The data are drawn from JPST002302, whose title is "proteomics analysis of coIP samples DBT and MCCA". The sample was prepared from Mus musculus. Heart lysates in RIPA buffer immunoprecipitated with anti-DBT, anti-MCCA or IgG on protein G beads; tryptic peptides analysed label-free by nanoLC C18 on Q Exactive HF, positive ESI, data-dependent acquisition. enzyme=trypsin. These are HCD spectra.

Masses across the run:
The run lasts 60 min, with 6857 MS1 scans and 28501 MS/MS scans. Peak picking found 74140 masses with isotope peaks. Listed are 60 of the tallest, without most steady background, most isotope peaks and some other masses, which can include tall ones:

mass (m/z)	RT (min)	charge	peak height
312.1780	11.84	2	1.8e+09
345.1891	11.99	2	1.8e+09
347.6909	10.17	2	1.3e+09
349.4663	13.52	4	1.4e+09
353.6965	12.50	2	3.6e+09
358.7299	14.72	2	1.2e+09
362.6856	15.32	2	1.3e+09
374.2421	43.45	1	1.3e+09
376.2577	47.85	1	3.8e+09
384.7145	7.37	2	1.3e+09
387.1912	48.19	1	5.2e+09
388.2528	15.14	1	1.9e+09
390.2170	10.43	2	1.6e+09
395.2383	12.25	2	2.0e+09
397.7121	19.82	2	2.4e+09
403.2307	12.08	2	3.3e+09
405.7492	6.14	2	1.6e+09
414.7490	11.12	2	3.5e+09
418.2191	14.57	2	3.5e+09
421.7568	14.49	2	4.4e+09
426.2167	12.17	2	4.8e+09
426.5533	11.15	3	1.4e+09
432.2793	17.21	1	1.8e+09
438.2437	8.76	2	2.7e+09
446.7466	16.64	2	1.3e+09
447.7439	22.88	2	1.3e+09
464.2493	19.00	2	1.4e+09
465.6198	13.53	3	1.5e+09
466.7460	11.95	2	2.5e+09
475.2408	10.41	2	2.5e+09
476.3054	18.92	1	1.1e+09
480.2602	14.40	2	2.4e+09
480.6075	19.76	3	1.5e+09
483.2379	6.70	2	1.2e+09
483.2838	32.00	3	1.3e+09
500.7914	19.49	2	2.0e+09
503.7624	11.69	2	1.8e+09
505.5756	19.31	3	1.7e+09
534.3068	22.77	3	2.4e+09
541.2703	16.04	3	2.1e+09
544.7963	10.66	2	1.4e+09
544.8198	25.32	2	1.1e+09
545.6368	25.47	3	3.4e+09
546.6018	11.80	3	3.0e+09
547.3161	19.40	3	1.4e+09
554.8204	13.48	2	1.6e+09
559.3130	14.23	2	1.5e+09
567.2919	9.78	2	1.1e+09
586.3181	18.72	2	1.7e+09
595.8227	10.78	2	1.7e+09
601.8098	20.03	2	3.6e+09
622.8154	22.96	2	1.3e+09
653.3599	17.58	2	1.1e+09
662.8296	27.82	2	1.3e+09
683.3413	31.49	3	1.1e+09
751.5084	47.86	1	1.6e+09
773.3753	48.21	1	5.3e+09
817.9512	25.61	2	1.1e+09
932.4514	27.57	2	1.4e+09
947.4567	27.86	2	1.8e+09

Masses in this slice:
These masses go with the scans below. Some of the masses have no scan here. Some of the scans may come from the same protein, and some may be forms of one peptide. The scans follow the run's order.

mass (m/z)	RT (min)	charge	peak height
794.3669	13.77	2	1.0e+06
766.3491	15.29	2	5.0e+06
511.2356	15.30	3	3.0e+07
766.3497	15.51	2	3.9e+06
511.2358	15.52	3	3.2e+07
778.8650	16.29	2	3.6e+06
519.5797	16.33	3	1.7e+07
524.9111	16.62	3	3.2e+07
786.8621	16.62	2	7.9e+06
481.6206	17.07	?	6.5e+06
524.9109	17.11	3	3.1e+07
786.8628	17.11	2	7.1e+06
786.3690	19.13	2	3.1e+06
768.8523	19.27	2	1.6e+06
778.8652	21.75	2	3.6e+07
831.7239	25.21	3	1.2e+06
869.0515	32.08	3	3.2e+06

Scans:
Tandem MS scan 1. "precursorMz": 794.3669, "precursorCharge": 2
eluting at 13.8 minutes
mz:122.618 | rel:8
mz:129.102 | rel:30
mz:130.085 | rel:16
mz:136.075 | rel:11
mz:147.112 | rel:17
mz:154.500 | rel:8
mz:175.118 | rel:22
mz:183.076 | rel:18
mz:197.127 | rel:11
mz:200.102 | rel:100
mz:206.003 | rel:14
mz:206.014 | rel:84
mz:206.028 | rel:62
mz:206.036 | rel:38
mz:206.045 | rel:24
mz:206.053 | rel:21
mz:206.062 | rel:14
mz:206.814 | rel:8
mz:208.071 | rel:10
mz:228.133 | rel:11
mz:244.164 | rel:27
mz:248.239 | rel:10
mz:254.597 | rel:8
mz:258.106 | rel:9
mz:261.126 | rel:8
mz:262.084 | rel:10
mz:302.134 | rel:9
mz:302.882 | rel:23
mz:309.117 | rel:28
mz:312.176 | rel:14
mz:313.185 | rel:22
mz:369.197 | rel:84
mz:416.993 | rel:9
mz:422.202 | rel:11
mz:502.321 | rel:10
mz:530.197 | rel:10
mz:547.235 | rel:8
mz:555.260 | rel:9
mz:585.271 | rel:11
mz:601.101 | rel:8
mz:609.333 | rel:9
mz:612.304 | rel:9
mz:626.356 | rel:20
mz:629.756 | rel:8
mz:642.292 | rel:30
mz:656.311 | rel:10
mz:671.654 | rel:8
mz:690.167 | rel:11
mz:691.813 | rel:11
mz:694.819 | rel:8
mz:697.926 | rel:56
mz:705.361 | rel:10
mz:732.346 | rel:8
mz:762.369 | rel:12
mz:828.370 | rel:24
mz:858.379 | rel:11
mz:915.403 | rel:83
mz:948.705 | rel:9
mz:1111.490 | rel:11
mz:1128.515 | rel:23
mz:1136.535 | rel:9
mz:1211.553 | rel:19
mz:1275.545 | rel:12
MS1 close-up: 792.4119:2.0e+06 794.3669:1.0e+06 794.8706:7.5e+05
Peak identities:
* 175.118 = y1 +R
* 369.197 = y2 +H[Carbamidomethyl]
* 555.260 = y4 +AD
* 642.292 = y5 +S
* 828.370 = y6 +W
* 915.403 = y7 +S
* 1128.515 = y9 +NV
* 1275.545 = y10 +M[Oxidation]
* 694.819 = y11++ +I
* 200.102 = b2 +AQ
* 313.185 = b3 +I
* 1111.490 = y9-NH3
* 1211.553 = y10-CH4SO
* 183.076 = b2-NH3
* 609.333 = b6-CH4SO
* 762.369 = prec-CH4SO++
Best match: AQIM[Oxidation]NVSWSADH[Carbamidomethyl]R (70%) or another sequence or form (30%)
From: Lipoamide acyltransferase component of branched-chain alpha-keto acid dehydrogenase complex, mitochondrial (Dbt, P53395), if the peptide is right

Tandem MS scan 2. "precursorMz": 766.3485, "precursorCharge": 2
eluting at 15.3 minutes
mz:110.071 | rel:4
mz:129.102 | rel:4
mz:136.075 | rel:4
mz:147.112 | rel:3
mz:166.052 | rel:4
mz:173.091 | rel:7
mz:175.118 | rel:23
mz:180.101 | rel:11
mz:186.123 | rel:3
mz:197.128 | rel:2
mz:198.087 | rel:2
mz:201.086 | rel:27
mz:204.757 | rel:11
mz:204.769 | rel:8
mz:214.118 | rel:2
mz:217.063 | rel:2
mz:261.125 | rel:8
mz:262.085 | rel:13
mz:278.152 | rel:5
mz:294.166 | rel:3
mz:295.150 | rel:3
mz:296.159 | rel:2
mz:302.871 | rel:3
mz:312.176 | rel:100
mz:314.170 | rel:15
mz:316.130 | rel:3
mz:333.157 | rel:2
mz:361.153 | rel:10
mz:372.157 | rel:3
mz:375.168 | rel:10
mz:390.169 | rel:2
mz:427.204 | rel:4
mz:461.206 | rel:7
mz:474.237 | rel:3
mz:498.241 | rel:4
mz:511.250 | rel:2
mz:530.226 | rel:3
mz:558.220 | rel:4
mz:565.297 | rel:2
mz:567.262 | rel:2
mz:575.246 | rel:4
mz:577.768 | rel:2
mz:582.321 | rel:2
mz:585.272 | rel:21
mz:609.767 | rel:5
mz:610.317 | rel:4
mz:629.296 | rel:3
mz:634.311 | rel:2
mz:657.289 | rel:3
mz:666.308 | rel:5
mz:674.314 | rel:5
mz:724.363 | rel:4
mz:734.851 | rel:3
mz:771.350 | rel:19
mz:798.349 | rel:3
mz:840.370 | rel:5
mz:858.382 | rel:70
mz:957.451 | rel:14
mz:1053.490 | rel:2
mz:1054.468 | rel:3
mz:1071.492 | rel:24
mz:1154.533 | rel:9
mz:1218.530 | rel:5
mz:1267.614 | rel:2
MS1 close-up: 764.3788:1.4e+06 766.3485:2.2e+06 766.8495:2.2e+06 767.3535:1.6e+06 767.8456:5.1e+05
Peak identities:
* 175.118 = y1 +R
* 312.176 = y2 +H
* 427.204 = y3 +D
* 498.241 = y4 +A
* 585.272 = y5 +S
* 771.350 = y6 +W
* 858.382 = y7 +S
* 957.451 = y8 +V
* 1071.492 = y9 +N
* 1218.530 = y10 +M[Oxidation]
* 609.767 = y10++
* 666.308 = y11++ +I
* 201.086 = b2 +AQ[Deamidated]
* 314.170 = b3 +I
* 461.206 = b4 +M[Oxidation]
* 575.246 = b5 +N
* 674.314 = b6 +V
* 294.166 = y2-H2O
* 295.150 = y2-NH3
* 567.262 = y5-H2O
* 840.370 = y7-H2O
* 1053.490 = y9-H2O
* 1054.468 = y9-NH3
* 1154.533 = y10-CH4SO
* 577.768 = y10-CH4SO++
* 1267.614 = y11-CH4SO
* 634.311 = y11-CH4SO++
* 296.159 = b3-H2O
* 511.250 = b5-CH4SO
* 558.220 = b5-NH3
* 610.317 = b6-CH4SO
* 657.289 = b6-NH3
* 173.091 = a2
* 186.123 = int(NV-CO)
* 214.118 = int(NV)
* 261.125 = int(IM[Oxidation])
* 262.085 = int(M[Oxidation]N)
* 361.153 = int(M[Oxidation]NV)
* 375.168 = int(IM[Oxidation]N)
* 390.169 = int(Q[Deamidated]IM[Oxidation])
* 474.237 = int(IM[Oxidation]NV)
* 110.071 = imm(H)
Best match: AQ[Deamidated]IM[Oxidation]NVSWSADHR (98%)
From: Lipoamide acyltransferase component of branched-chain alpha-keto acid dehydrogenase complex, mitochondrial (Dbt, P53395)

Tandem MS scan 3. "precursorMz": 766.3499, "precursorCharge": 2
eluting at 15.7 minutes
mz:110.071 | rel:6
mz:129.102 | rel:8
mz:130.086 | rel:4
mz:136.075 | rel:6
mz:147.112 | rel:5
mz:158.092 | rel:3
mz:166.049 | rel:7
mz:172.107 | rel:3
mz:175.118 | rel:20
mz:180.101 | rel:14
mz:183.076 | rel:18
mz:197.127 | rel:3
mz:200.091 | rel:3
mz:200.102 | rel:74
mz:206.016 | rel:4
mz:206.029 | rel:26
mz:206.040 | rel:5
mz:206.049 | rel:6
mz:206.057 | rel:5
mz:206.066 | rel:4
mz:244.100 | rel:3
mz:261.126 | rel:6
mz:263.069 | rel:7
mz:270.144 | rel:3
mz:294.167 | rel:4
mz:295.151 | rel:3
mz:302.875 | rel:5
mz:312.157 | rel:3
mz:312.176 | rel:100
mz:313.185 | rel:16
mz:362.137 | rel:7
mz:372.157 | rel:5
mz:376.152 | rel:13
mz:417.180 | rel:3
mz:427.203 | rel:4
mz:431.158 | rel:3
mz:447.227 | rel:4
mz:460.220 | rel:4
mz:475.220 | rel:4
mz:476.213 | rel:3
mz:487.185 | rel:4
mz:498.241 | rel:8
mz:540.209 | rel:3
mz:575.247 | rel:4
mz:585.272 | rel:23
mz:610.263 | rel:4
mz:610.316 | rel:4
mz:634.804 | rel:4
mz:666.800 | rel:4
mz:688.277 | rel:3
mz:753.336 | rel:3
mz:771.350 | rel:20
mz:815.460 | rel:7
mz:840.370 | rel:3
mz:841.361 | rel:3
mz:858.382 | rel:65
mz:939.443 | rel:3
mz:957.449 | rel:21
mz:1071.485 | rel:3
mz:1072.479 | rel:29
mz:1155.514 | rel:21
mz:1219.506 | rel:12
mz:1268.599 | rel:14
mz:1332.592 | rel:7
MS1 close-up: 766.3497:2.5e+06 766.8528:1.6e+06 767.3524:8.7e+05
The same precursor as scan 2 and at about the same time. A modification may sit on another residue here, which would move the fragments between the two sites. Shared peaks include scan 2's y1, y2, y3, y4, y5, y6, y7 and y8.
Peak identities:
* 175.118 = y1 +R
* 312.176 = y2 +H
* 427.203 = y3 +D
* 498.241 = y4 +A
* 585.272 = y5 +S
* 771.350 = y6 +W
* 858.382 = y7 +S
* 957.449 = y8 +V
* 1072.479 = y9 +N[Deamidated]
* 1219.506 = y10 +M[Oxidation]
* 610.263 = y10++
* 1332.592 = y11 +I
* 666.800 = y11++
* 200.102 = b2 +AQ
* 313.185 = b3 +I
* 460.220 = b4 +M[Oxidation]
* 575.247 = b5 +N[Deamidated]
* 158.092 = y1-NH3
* 294.167 = y2-H2O
* 295.151 = y2-NH3
* 753.336 = y6-H2O
* 840.370 = y7-H2O
* 841.361 = y7-NH3
* 939.443 = y8-H2O
* 1155.514 = y10-CH4SO
* 1268.599 = y11-CH4SO
* 634.804 = y11-CH4SO++
* 183.076 = b2-NH3
* 610.316 = b6-CH4SO
* 172.107 = a2
* 261.126 = int(IM[Oxidation])
* 263.069 = int(M[Oxidation]N[Deamidated])
* 362.137 = int(M[Oxidation]N[Deamidated]V)
* 376.152 = int(IM[Oxidation]N[Deamidated])
* 475.220 = int(IM[Oxidation]N[Deamidated]V)
* 110.071 = imm(H)
Best match: AQIM[Oxidation]N[Deamidated]VSWSADHR (99%)
From: Lipoamide acyltransferase component of branched-chain alpha-keto acid dehydrogenase complex, mitochondrial (Dbt, P53395)

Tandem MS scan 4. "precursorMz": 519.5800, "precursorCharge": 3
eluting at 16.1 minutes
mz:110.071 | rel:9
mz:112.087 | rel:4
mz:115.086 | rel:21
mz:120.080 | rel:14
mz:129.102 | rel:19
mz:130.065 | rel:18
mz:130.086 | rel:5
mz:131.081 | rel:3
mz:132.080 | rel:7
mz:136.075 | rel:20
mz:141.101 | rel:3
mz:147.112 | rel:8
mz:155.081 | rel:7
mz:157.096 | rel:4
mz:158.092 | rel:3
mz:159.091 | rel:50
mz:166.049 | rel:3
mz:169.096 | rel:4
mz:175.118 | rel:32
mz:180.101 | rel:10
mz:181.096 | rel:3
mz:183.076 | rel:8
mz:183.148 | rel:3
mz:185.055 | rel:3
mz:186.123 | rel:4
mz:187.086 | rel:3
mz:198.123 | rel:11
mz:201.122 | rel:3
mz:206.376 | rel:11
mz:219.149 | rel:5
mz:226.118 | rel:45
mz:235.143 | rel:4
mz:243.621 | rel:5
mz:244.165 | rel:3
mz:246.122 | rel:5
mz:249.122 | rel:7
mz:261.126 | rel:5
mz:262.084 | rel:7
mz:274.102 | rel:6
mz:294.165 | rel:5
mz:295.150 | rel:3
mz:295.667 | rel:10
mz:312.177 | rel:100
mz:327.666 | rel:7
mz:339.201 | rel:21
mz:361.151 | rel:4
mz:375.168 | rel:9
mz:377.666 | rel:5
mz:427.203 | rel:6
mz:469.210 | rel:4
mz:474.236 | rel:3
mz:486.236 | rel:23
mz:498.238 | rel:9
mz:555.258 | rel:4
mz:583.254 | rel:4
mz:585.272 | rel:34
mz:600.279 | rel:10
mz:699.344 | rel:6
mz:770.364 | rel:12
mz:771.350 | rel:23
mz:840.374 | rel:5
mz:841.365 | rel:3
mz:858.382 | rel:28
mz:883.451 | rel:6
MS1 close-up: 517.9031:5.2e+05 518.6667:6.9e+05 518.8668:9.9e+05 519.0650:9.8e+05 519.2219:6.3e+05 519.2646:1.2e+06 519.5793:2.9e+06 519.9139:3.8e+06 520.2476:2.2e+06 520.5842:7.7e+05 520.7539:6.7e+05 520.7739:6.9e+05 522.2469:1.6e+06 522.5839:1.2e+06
Against scan 3, this peptide measures about 25.03 Da heavier. Shared peaks include that scan's y1, y2, y3, y4, y5, y6 and y7. Shifted by that mass: that scan's b5 to 600.279.
Peak identities:
* 175.118 = y1 +R
* 312.177 = y2 +H
* 427.203 = y3 +D
* 498.238 = y4 +A
* 585.272 = y5 +S
* 771.350 = y6 +W
* 858.382 = y7 +S
* 226.118 = b2 +[Delta:H(2)C(2)]-AQ
* 339.201 = b3 +I
* 486.236 = b4 +M[Oxidation]
* 600.279 = b5 +N
* 699.344 = b6 +V
* 158.092 = y1-NH3
* 294.165 = y2-H2O
* 295.150 = y2-NH3
* 377.666 = y6-NH3++
* 840.374 = y7-H2O
* 469.210 = b4-NH3
* 583.254 = b5-NH3
* 198.123 = a2
* 261.126 = int(IM[Oxidation])
* 262.084 = int(M[Oxidation]N)
* 274.102 = int(SAD)
* 361.151 = int(M[Oxidation]NV)
* 375.168 = int(IM[Oxidation]N)
* 474.236 = int(IM[Oxidation]NV)
* 110.071 = imm(H)
* 112.087 = imm(R-NH3)
* 159.091 = imm(W)
Best match: [Delta:H(2)C(2)]-AQIM[Oxidation]NVSWSADHR (90%)
From: Lipoamide acyltransferase component of branched-chain alpha-keto acid dehydrogenase complex, mitochondrial (Dbt, P53395)

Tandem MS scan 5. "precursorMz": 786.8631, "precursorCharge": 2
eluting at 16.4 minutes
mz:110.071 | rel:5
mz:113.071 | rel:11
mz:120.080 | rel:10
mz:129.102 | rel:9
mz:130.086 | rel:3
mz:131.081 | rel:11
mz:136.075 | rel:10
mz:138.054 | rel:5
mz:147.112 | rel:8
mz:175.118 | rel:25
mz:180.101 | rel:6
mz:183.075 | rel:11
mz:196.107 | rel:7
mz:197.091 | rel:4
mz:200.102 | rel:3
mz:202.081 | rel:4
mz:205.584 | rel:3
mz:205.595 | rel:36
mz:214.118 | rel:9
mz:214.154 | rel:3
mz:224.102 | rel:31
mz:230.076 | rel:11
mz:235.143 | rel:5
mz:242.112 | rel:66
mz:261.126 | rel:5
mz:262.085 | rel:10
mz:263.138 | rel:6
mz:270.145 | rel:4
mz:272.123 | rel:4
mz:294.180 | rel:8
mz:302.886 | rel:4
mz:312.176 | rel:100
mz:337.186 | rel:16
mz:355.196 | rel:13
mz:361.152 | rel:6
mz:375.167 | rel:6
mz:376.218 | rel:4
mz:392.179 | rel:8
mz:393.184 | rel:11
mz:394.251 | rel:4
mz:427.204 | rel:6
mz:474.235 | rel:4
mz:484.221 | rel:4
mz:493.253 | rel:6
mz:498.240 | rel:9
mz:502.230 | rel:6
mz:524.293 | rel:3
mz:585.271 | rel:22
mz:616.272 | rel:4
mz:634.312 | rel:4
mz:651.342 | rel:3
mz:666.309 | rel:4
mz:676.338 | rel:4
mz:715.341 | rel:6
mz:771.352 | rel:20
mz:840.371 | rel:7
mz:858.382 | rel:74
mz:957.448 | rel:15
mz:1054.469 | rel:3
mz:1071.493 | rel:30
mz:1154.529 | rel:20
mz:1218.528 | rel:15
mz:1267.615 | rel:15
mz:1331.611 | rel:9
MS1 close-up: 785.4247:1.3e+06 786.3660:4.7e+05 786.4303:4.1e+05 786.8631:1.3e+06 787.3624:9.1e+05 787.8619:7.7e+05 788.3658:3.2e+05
Against scan 4, this peptide measures about 15.99 Da heavier. Shared peaks include scan 4's y1, y2, y3, y4, y5, y6 and y7. Moved by the same mass: scan 4's b2 to 242.112, b3 to 355.196, b4 to 502.230, b5 to 616.272, b6 to 715.341.
Peak identities:
* 175.118 = y1 +R
* 312.176 = y2 +H
* 427.204 = y3 +D
* 498.240 = y4 +A
* 585.271 = y5 +S
* 771.352 = y6 +W
* 858.382 = y7 +S
* 957.448 = y8 +V
* 1071.493 = y9 +N
* 1218.528 = y10 +M[Oxidation]
* 1331.611 = y11 +I
* 666.309 = y11++
* 242.112 = b2 +[Acetyl]-AQ
* 355.196 = b3 +I
* 502.230 = b4 +M[Oxidation]
* 616.272 = b5 +N
* 715.341 = b6 +V
* 840.371 = y7-H2O
* 1054.469 = y9-NH3
* 1154.529 = y10-CH4SO
* 1267.615 = y11-CH4SO
* 634.312 = y11-CH4SO++
* 224.102 = b2-H2O
* 337.186 = b3-H2O
* 484.221 = b4-H2O
* 651.342 = b6-CH4SO
* 214.118 = a2
* 474.235 = a4
* 261.126 = int(IM[Oxidation])
* 262.085 = int(M[Oxidation]N)
* 361.152 = int(M[Oxidation]NV)
* 375.167 = int(IM[Oxidation]N)
* 110.071 = imm(H)
Best match: [Acetyl]-AQIM[Oxidation]NVSWSADHR (80%) or another sequence or form (20%)
From: Lipoamide acyltransferase component of branched-chain alpha-keto acid dehydrogenase complex, mitochondrial (Dbt, P53395), if the peptide is right

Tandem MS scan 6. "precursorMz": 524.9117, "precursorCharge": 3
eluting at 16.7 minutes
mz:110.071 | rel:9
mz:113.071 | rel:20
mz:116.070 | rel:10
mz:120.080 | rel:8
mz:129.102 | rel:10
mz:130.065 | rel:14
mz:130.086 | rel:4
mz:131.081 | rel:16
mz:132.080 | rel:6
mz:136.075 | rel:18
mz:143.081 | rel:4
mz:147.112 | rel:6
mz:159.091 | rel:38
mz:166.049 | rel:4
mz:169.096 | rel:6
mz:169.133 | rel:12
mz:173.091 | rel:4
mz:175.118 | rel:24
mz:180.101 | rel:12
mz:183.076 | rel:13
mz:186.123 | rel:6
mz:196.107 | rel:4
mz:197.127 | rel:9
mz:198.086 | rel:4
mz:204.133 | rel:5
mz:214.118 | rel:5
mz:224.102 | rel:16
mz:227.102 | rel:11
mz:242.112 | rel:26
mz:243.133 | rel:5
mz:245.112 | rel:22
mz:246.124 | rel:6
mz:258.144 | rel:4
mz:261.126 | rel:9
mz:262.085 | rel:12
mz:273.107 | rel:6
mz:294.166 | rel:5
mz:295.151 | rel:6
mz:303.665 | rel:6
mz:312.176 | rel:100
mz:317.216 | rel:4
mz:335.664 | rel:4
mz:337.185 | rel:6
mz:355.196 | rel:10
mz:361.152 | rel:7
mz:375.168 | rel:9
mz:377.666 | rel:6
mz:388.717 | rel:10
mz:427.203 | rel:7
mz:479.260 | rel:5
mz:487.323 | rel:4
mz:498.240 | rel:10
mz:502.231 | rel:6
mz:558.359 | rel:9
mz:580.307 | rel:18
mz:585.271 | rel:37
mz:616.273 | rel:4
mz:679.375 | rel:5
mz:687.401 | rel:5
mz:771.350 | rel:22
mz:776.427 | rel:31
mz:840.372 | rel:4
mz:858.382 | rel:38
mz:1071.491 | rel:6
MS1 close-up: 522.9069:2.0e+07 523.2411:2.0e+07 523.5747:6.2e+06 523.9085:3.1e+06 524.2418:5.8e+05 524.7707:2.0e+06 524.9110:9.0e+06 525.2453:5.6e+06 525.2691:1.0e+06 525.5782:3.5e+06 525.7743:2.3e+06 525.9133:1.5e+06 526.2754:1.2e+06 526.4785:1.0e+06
Against scan 4, this peptide measures about 16.00 Da heavier. The peaks in common include that scan's y1, y2, y3, y4, y5, y6 and y7. Shifted by that mass: scan 4's b2 to 242.112, b3 to 355.196, b4 to 502.231, b5 to 616.273.
Peak identities:
* 175.118 = y1 +R
* 312.176 = y2 +H
* 427.203 = y3 +D
* 498.240 = y4 +A
* 585.271 = y5 +S
* 771.350 = y6 +W
* 858.382 = y7 +S
* 1071.491 = y9 +NV
* 242.112 = b2 +[Acetyl]-AQ
* 355.196 = b3 +I
* 502.231 = b4 +M[Oxidation]
* 616.273 = b5 +N
* 294.166 = y2-H2O
* 295.151 = y2-NH3
* 377.666 = y6-NH3++
* 840.372 = y7-H2O
* 224.102 = b2-H2O
* 337.185 = b3-H2O
* 214.118 = a2
* 261.126 = int(IM[Oxidation])
* 262.085 = int(M[Oxidation]N)
* 361.152 = int(M[Oxidation]NV)
* 375.168 = int(IM[Oxidation]N)
* 110.071 = imm(H)
* 159.091 = imm(W)
Best match: [Acetyl]-AQIM[Oxidation]NVSWSADHR (85%) or another sequence or form (15%)
From: Lipoamide acyltransferase component of branched-chain alpha-keto acid dehydrogenase complex, mitochondrial (Dbt, P53395)

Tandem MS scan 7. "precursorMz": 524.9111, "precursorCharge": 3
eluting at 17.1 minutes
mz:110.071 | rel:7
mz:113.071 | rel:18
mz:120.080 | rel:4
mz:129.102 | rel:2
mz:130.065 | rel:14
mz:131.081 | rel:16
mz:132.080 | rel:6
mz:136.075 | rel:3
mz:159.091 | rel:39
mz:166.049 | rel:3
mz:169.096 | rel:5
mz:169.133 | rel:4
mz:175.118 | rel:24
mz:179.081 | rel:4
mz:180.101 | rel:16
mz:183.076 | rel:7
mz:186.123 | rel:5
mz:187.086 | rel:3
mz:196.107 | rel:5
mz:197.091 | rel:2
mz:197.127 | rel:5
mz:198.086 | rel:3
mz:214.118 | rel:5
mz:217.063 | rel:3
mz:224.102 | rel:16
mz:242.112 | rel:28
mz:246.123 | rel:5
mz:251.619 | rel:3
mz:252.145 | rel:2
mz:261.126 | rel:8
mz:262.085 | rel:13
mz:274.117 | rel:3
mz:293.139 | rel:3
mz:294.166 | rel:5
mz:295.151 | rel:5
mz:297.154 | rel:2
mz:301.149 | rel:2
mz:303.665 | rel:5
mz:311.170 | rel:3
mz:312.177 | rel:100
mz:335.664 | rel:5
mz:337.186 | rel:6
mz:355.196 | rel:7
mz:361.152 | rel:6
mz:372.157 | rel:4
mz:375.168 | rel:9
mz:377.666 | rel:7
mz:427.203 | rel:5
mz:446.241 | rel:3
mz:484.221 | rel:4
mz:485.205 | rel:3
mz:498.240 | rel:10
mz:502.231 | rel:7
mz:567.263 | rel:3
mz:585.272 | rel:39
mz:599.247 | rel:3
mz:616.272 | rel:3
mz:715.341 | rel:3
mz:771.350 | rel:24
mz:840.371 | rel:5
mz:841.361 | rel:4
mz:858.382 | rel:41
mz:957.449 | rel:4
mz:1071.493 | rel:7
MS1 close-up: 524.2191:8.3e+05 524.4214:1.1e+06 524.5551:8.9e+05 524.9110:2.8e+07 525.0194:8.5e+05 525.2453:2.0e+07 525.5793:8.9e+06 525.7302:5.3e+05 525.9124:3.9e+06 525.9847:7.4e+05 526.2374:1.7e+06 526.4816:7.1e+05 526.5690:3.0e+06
The same precursor as scan 6 and at about the same time. Recurring here: scan 6's y1, y2, y3, y4, y5, y6, y7 and y9.
Peak identities:
* 175.118 = y1 +R
* 312.177 = y2 +H
* 427.203 = y3 +D
* 498.240 = y4 +A
* 585.272 = y5 +S
* 293.139 = y5++
* 771.350 = y6 +W
* 858.382 = y7 +S
* 957.449 = y8 +V
* 1071.493 = y9 +N
* 242.112 = b2 +[Acetyl]-AQ
* 355.196 = b3 +I
* 502.231 = b4 +M[Oxidation]
* 616.272 = b5 +N
* 715.341 = b6 +V
* 294.166 = y2-H2O
* 295.151 = y2-NH3
* 567.263 = y5-H2O
* 377.666 = y6-NH3++
* 840.371 = y7-H2O
* 841.361 = y7-NH3
* 224.102 = b2-H2O
* 337.186 = b3-H2O
* 484.221 = b4-H2O
* 485.205 = b4-NH3
* 599.247 = b5-NH3
* 214.118 = a2
* 246.123 = int(SW-CO)
* 261.126 = int(IM[Oxidation])
* 262.085 = int(M[Oxidation]N)
* 274.117 = int(SW)
* 301.149 = int(NVS)
* 361.152 = int(M[Oxidation]NV)
* 375.168 = int(IM[Oxidation]N)
* 110.071 = imm(H)
* 159.091 = imm(W)
Best match: [Acetyl]-AQIM[Oxidation]NVSWSADHR (85%) or another sequence or form (15%)
From: Lipoamide acyltransferase component of branched-chain alpha-keto acid dehydrogenase complex, mitochondrial (Dbt, P53395)

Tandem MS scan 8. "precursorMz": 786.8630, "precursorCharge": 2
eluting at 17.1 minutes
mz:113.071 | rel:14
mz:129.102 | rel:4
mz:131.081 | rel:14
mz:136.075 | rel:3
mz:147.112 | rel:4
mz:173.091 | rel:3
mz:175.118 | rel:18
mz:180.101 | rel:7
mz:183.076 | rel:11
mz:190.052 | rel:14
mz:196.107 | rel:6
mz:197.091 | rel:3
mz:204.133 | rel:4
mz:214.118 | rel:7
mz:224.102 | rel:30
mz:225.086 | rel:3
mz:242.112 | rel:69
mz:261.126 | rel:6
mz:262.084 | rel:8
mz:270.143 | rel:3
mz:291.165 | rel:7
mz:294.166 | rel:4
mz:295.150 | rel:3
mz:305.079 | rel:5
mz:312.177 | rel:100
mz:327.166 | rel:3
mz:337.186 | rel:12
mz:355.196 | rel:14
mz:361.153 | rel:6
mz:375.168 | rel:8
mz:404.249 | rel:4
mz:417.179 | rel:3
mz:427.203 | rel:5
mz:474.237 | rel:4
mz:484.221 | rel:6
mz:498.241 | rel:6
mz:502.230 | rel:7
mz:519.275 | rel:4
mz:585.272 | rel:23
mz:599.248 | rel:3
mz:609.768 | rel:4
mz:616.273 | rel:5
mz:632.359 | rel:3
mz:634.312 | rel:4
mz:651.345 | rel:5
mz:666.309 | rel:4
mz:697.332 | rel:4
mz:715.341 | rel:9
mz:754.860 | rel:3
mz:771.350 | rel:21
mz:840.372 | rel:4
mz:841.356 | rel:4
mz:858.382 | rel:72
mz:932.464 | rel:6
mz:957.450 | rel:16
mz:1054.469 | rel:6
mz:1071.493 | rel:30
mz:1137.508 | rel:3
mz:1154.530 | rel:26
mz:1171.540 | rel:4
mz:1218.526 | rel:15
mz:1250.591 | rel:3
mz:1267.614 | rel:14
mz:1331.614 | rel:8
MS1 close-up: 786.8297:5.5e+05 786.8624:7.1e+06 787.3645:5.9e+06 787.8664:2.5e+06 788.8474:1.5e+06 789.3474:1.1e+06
The same neutral mass as scan 7, at another charge and at about the same time. Recurring here: scan 7's y2, y3, y4, y5, y6, y7, y8 and y9.
Peak identities:
* 175.118 = y1 +R
* 312.177 = y2 +H
* 427.203 = y3 +D
* 498.241 = y4 +A
* 585.272 = y5 +S
* 771.350 = y6 +W
* 858.382 = y7 +S
* 957.450 = y8 +V
* 1071.493 = y9 +N
* 1218.526 = y10 +M[Oxidation]
* 609.768 = y10++
* 1331.614 = y11 +I
* 666.309 = y11++
* 242.112 = b2 +[Acetyl]-AQ
* 355.196 = b3 +I
* 502.230 = b4 +M[Oxidation]
* 616.273 = b5 +N
* 715.341 = b6 +V
* 294.166 = y2-H2O
* 295.150 = y2-NH3
* 840.372 = y7-H2O
* 841.356 = y7-NH3
* 1054.469 = y9-NH3
* 1154.530 = y10-CH4SO
* 1267.614 = y11-CH4SO
* 634.312 = y11-CH4SO++
* 224.102 = b2-H2O
* 225.086 = b2-NH3
* 337.186 = b3-H2O
* 484.221 = b4-H2O
* 599.248 = b5-NH3
* 651.345 = b6-CH4SO
* 697.332 = b6-H2O
* 214.118 = a2
* 474.237 = a4
* 754.860 = prec-CH4SO++
* 261.126 = int(IM[Oxidation])
* 262.084 = int(M[Oxidation]N)
* 361.153 = int(M[Oxidation]NV)
* 375.168 = int(IM[Oxidation]N)
Best match: [Acetyl]-AQIM[Oxidation]NVSWSADHR (65%) or another sequence or form (35%)
From: Lipoamide acyltransferase component of branched-chain alpha-keto acid dehydrogenase complex, mitochondrial (Dbt, P53395), if the peptide is right

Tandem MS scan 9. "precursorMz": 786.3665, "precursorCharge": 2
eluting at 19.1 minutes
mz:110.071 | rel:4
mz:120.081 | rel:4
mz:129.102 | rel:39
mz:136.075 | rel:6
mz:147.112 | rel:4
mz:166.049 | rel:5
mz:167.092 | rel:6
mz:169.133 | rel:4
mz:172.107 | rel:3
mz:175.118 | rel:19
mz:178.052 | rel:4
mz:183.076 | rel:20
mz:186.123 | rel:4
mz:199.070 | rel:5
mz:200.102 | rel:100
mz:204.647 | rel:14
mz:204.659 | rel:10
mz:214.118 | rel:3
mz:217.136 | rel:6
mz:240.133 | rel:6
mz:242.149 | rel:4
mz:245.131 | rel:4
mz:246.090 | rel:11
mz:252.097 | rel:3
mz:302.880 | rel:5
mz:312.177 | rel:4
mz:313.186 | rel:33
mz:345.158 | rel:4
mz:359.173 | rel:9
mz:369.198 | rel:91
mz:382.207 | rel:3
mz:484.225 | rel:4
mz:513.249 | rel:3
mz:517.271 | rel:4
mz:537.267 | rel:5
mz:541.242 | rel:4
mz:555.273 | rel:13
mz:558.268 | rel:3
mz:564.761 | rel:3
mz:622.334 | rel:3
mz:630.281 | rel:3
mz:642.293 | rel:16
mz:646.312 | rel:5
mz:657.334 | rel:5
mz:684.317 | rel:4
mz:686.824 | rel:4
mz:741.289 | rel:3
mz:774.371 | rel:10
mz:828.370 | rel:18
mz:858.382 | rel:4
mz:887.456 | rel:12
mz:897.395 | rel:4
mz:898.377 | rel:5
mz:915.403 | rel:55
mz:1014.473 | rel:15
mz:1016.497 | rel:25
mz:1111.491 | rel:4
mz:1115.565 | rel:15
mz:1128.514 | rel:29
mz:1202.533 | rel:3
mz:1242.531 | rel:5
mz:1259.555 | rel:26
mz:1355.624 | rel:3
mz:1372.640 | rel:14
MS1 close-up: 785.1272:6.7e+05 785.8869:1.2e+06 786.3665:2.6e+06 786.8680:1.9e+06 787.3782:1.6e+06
Compared with scan 3, this peptide measures about 40.03 Da heavier. Recurring here: scan 3's b2, b3 and y1. Moved by the same mass, divided by the ion's charge: that scan's y10 to 1259.555, y10++ to 630.281, y11 to 1372.640, y11++ to 686.824.
Peak identities:
* 175.118 = y1 +R
* 369.198 = y2 +H[Carbamidomethyl]
* 484.225 = y3 +D
* 642.293 = y5 +SA
* 828.370 = y6 +W
* 915.403 = y7 +S
* 1014.473 = y8 +V
* 1128.514 = y9 +N
* 564.761 = y9++
* 1259.555 = y10 +M
* 630.281 = y10++
* 1372.640 = y11 +I
* 686.824 = y11++
* 200.102 = b2 +AQ
* 313.186 = b3 +I
* 558.268 = b5 +MN
* 657.334 = b6 +V
* 897.395 = y7-H2O
* 898.377 = y7-NH3
* 1111.491 = y9-NH3
* 1242.531 = y10-NH3
* 183.076 = b2-NH3
* 541.242 = b5-NH3
* 172.107 = a2
* 186.123 = int(NV-CO)
* 214.118 = int(NV)
* 217.136 = int(IM-CO)
* 242.149 = int(QI)
* 245.131 = int(IM)
* 246.090 = int(MN)
* 345.158 = int(MNV)
* 359.173 = int(IMN)
* 110.071 = imm(H)
Best match: AQIMNVSWSADH[Carbamidomethyl]R (75%) or another sequence or form (25%)
From: Lipoamide acyltransferase component of branched-chain alpha-keto acid dehydrogenase complex, mitochondrial (Dbt, P53395), if the peptide is right

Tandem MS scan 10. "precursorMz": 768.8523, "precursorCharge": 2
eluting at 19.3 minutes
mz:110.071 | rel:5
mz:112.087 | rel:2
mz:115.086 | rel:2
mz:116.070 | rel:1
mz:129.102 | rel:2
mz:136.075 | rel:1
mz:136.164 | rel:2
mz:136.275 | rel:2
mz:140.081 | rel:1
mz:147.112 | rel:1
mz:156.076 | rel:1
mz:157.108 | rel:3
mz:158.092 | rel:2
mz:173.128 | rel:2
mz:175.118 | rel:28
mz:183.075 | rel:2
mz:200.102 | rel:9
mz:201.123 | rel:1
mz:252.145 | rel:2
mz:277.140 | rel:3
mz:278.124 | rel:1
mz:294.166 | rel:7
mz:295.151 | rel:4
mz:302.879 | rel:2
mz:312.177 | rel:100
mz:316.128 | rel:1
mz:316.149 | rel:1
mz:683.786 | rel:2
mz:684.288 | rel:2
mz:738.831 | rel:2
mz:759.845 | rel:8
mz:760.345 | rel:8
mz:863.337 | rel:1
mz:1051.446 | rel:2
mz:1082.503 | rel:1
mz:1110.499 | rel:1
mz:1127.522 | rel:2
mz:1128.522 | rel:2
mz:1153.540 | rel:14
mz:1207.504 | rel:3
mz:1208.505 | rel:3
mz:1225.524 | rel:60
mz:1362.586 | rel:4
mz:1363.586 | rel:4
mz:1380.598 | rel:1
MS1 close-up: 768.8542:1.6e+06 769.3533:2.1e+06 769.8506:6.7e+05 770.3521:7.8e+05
Peak identities: no assignments
Best match: unassigned

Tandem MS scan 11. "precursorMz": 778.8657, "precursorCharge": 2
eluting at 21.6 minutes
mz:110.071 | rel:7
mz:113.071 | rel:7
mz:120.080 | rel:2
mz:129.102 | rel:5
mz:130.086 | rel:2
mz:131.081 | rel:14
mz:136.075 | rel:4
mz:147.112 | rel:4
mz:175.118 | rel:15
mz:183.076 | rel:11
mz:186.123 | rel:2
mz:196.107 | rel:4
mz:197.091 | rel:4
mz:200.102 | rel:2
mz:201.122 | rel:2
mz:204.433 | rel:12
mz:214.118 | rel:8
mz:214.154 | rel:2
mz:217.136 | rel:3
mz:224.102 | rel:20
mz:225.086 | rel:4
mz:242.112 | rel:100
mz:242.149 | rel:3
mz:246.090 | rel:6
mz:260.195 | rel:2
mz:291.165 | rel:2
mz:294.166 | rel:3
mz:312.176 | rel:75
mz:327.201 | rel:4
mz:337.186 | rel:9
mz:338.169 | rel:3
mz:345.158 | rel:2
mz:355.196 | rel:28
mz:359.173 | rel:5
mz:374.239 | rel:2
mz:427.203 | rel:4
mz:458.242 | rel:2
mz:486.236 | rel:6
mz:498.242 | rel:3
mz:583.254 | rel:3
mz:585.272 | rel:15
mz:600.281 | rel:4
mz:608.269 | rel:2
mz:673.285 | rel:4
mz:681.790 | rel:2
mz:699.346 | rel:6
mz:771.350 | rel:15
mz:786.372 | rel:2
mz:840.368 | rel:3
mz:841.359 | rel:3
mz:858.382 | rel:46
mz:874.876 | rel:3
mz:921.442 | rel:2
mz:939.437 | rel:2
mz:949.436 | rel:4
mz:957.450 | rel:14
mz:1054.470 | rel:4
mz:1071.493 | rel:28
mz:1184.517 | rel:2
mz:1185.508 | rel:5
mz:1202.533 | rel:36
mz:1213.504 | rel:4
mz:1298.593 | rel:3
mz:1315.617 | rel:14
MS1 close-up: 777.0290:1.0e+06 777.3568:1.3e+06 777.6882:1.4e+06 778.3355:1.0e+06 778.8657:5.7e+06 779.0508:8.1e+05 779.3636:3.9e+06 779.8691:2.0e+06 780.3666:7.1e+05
Against scan 7, this peptide measures about 15.99 Da lighter. Recurring here: that scan's y2, y3, y4, y5, y6, y7, y8 and y9. Shifted by that mass: that scan's b4 to 486.236, b5 to 600.281, b6 to 699.346.
Peak identities:
* 175.118 = y1 +R
* 312.176 = y2 +H
* 427.203 = y3 +D
* 498.242 = y4 +A
* 585.272 = y5 +S
* 771.350 = y6 +W
* 858.382 = y7 +S
* 957.450 = y8 +V
* 1071.493 = y9 +N
* 1202.533 = y10 +M
* 1315.617 = y11 +I
* 242.112 = b2 +[Acetyl]-AQ
* 355.196 = b3 +I
* 486.236 = b4 +M
* 600.281 = b5 +N
* 699.346 = b6 +V
* 786.372 = b7 +S
* 294.166 = y2-H2O
* 840.368 = y7-H2O
* 841.359 = y7-NH3
* 939.437 = y8-H2O
* 1054.470 = y9-NH3
* 1184.517 = y10-H2O
* 1185.508 = y10-NH3
* 1298.593 = y11-NH3
* 224.102 = b2-H2O
* 225.086 = b2-NH3
* 337.186 = b3-H2O
* 338.169 = b3-NH3
* 583.254 = b5-NH3
* 214.118 = a2
* 327.201 = a3
* 458.242 = a4
* 214.154 = int(QI-CO)
* 242.149 = int(QI)
* 246.090 = int(MN)
* 345.158 = int(MNV)
* 359.173 = int(IMN)
* 110.071 = imm(H)
Best match: [Acetyl]-AQIMNVSWSADHR (70%) or another sequence or form (30%)
From: Lipoamide acyltransferase component of branched-chain alpha-keto acid dehydrogenase complex, mitochondrial (Dbt, P53395), if the peptide is right

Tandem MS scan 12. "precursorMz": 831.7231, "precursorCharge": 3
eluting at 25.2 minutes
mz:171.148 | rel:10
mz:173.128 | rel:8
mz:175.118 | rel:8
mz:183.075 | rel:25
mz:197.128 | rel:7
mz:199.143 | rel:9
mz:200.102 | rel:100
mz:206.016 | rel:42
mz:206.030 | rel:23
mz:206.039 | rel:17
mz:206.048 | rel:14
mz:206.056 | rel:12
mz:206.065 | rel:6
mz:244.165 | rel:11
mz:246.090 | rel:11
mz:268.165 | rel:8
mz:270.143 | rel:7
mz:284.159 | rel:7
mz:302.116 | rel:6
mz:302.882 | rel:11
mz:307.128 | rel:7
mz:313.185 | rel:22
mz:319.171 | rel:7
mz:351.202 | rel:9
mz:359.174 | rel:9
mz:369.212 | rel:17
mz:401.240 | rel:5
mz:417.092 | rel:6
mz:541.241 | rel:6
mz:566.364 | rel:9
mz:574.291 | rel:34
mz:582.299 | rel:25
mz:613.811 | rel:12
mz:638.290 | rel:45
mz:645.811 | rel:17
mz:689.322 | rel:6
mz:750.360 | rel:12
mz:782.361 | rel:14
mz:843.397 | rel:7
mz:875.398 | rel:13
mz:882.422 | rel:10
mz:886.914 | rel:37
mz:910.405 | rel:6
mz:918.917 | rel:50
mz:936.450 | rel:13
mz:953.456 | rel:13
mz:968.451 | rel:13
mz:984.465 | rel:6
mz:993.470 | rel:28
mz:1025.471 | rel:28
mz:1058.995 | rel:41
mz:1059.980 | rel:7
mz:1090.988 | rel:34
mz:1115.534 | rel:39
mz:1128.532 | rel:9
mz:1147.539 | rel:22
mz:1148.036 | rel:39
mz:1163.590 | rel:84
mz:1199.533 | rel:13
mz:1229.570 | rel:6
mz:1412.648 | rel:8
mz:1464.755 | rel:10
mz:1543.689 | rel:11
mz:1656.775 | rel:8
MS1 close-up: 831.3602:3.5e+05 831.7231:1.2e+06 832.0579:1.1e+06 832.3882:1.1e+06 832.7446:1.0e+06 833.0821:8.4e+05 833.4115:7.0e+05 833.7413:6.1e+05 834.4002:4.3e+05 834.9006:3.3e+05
Peak identities: no assignments
Best match: no confident match

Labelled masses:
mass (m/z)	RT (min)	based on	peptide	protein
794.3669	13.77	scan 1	AQIM[Oxidation]NVSWSADH[Carbamidomethyl]R (uncertain)	Dbt, if the peptide is right
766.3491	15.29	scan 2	AQ[Deamidated]IM[Oxidation]NVSWSADHR	Dbt
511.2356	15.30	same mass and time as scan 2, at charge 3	AQ[Deamidated]IM[Oxidation]NVSWSADHR	Dbt
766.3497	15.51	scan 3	AQIM[Oxidation]N[Deamidated]VSWSADHR	Dbt
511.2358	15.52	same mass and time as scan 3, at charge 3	AQIM[Oxidation]N[Deamidated]VSWSADHR	Dbt
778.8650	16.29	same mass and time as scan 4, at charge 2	[Delta:H(2)C(2)]-AQIM[Oxidation]NVSWSADHR	Dbt
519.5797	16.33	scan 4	[Delta:H(2)C(2)]-AQIM[Oxidation]NVSWSADHR	Dbt
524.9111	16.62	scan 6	[Acetyl]-AQIM[Oxidation]NVSWSADHR	Dbt
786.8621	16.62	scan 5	[Acetyl]-AQIM[Oxidation]NVSWSADHR (uncertain)	Dbt, if the peptide is right
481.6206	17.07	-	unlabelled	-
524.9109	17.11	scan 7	[Acetyl]-AQIM[Oxidation]NVSWSADHR	Dbt
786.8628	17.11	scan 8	[Acetyl]-AQIM[Oxidation]NVSWSADHR (uncertain)	Dbt, if the peptide is right
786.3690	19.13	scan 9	AQIMNVSWSADH[Carbamidomethyl]R (uncertain)	Dbt, if the peptide is right
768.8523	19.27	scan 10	unlabelled	-
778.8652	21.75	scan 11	[Acetyl]-AQIMNVSWSADHR (uncertain)	Dbt, if the peptide is right
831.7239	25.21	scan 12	unlabelled	-
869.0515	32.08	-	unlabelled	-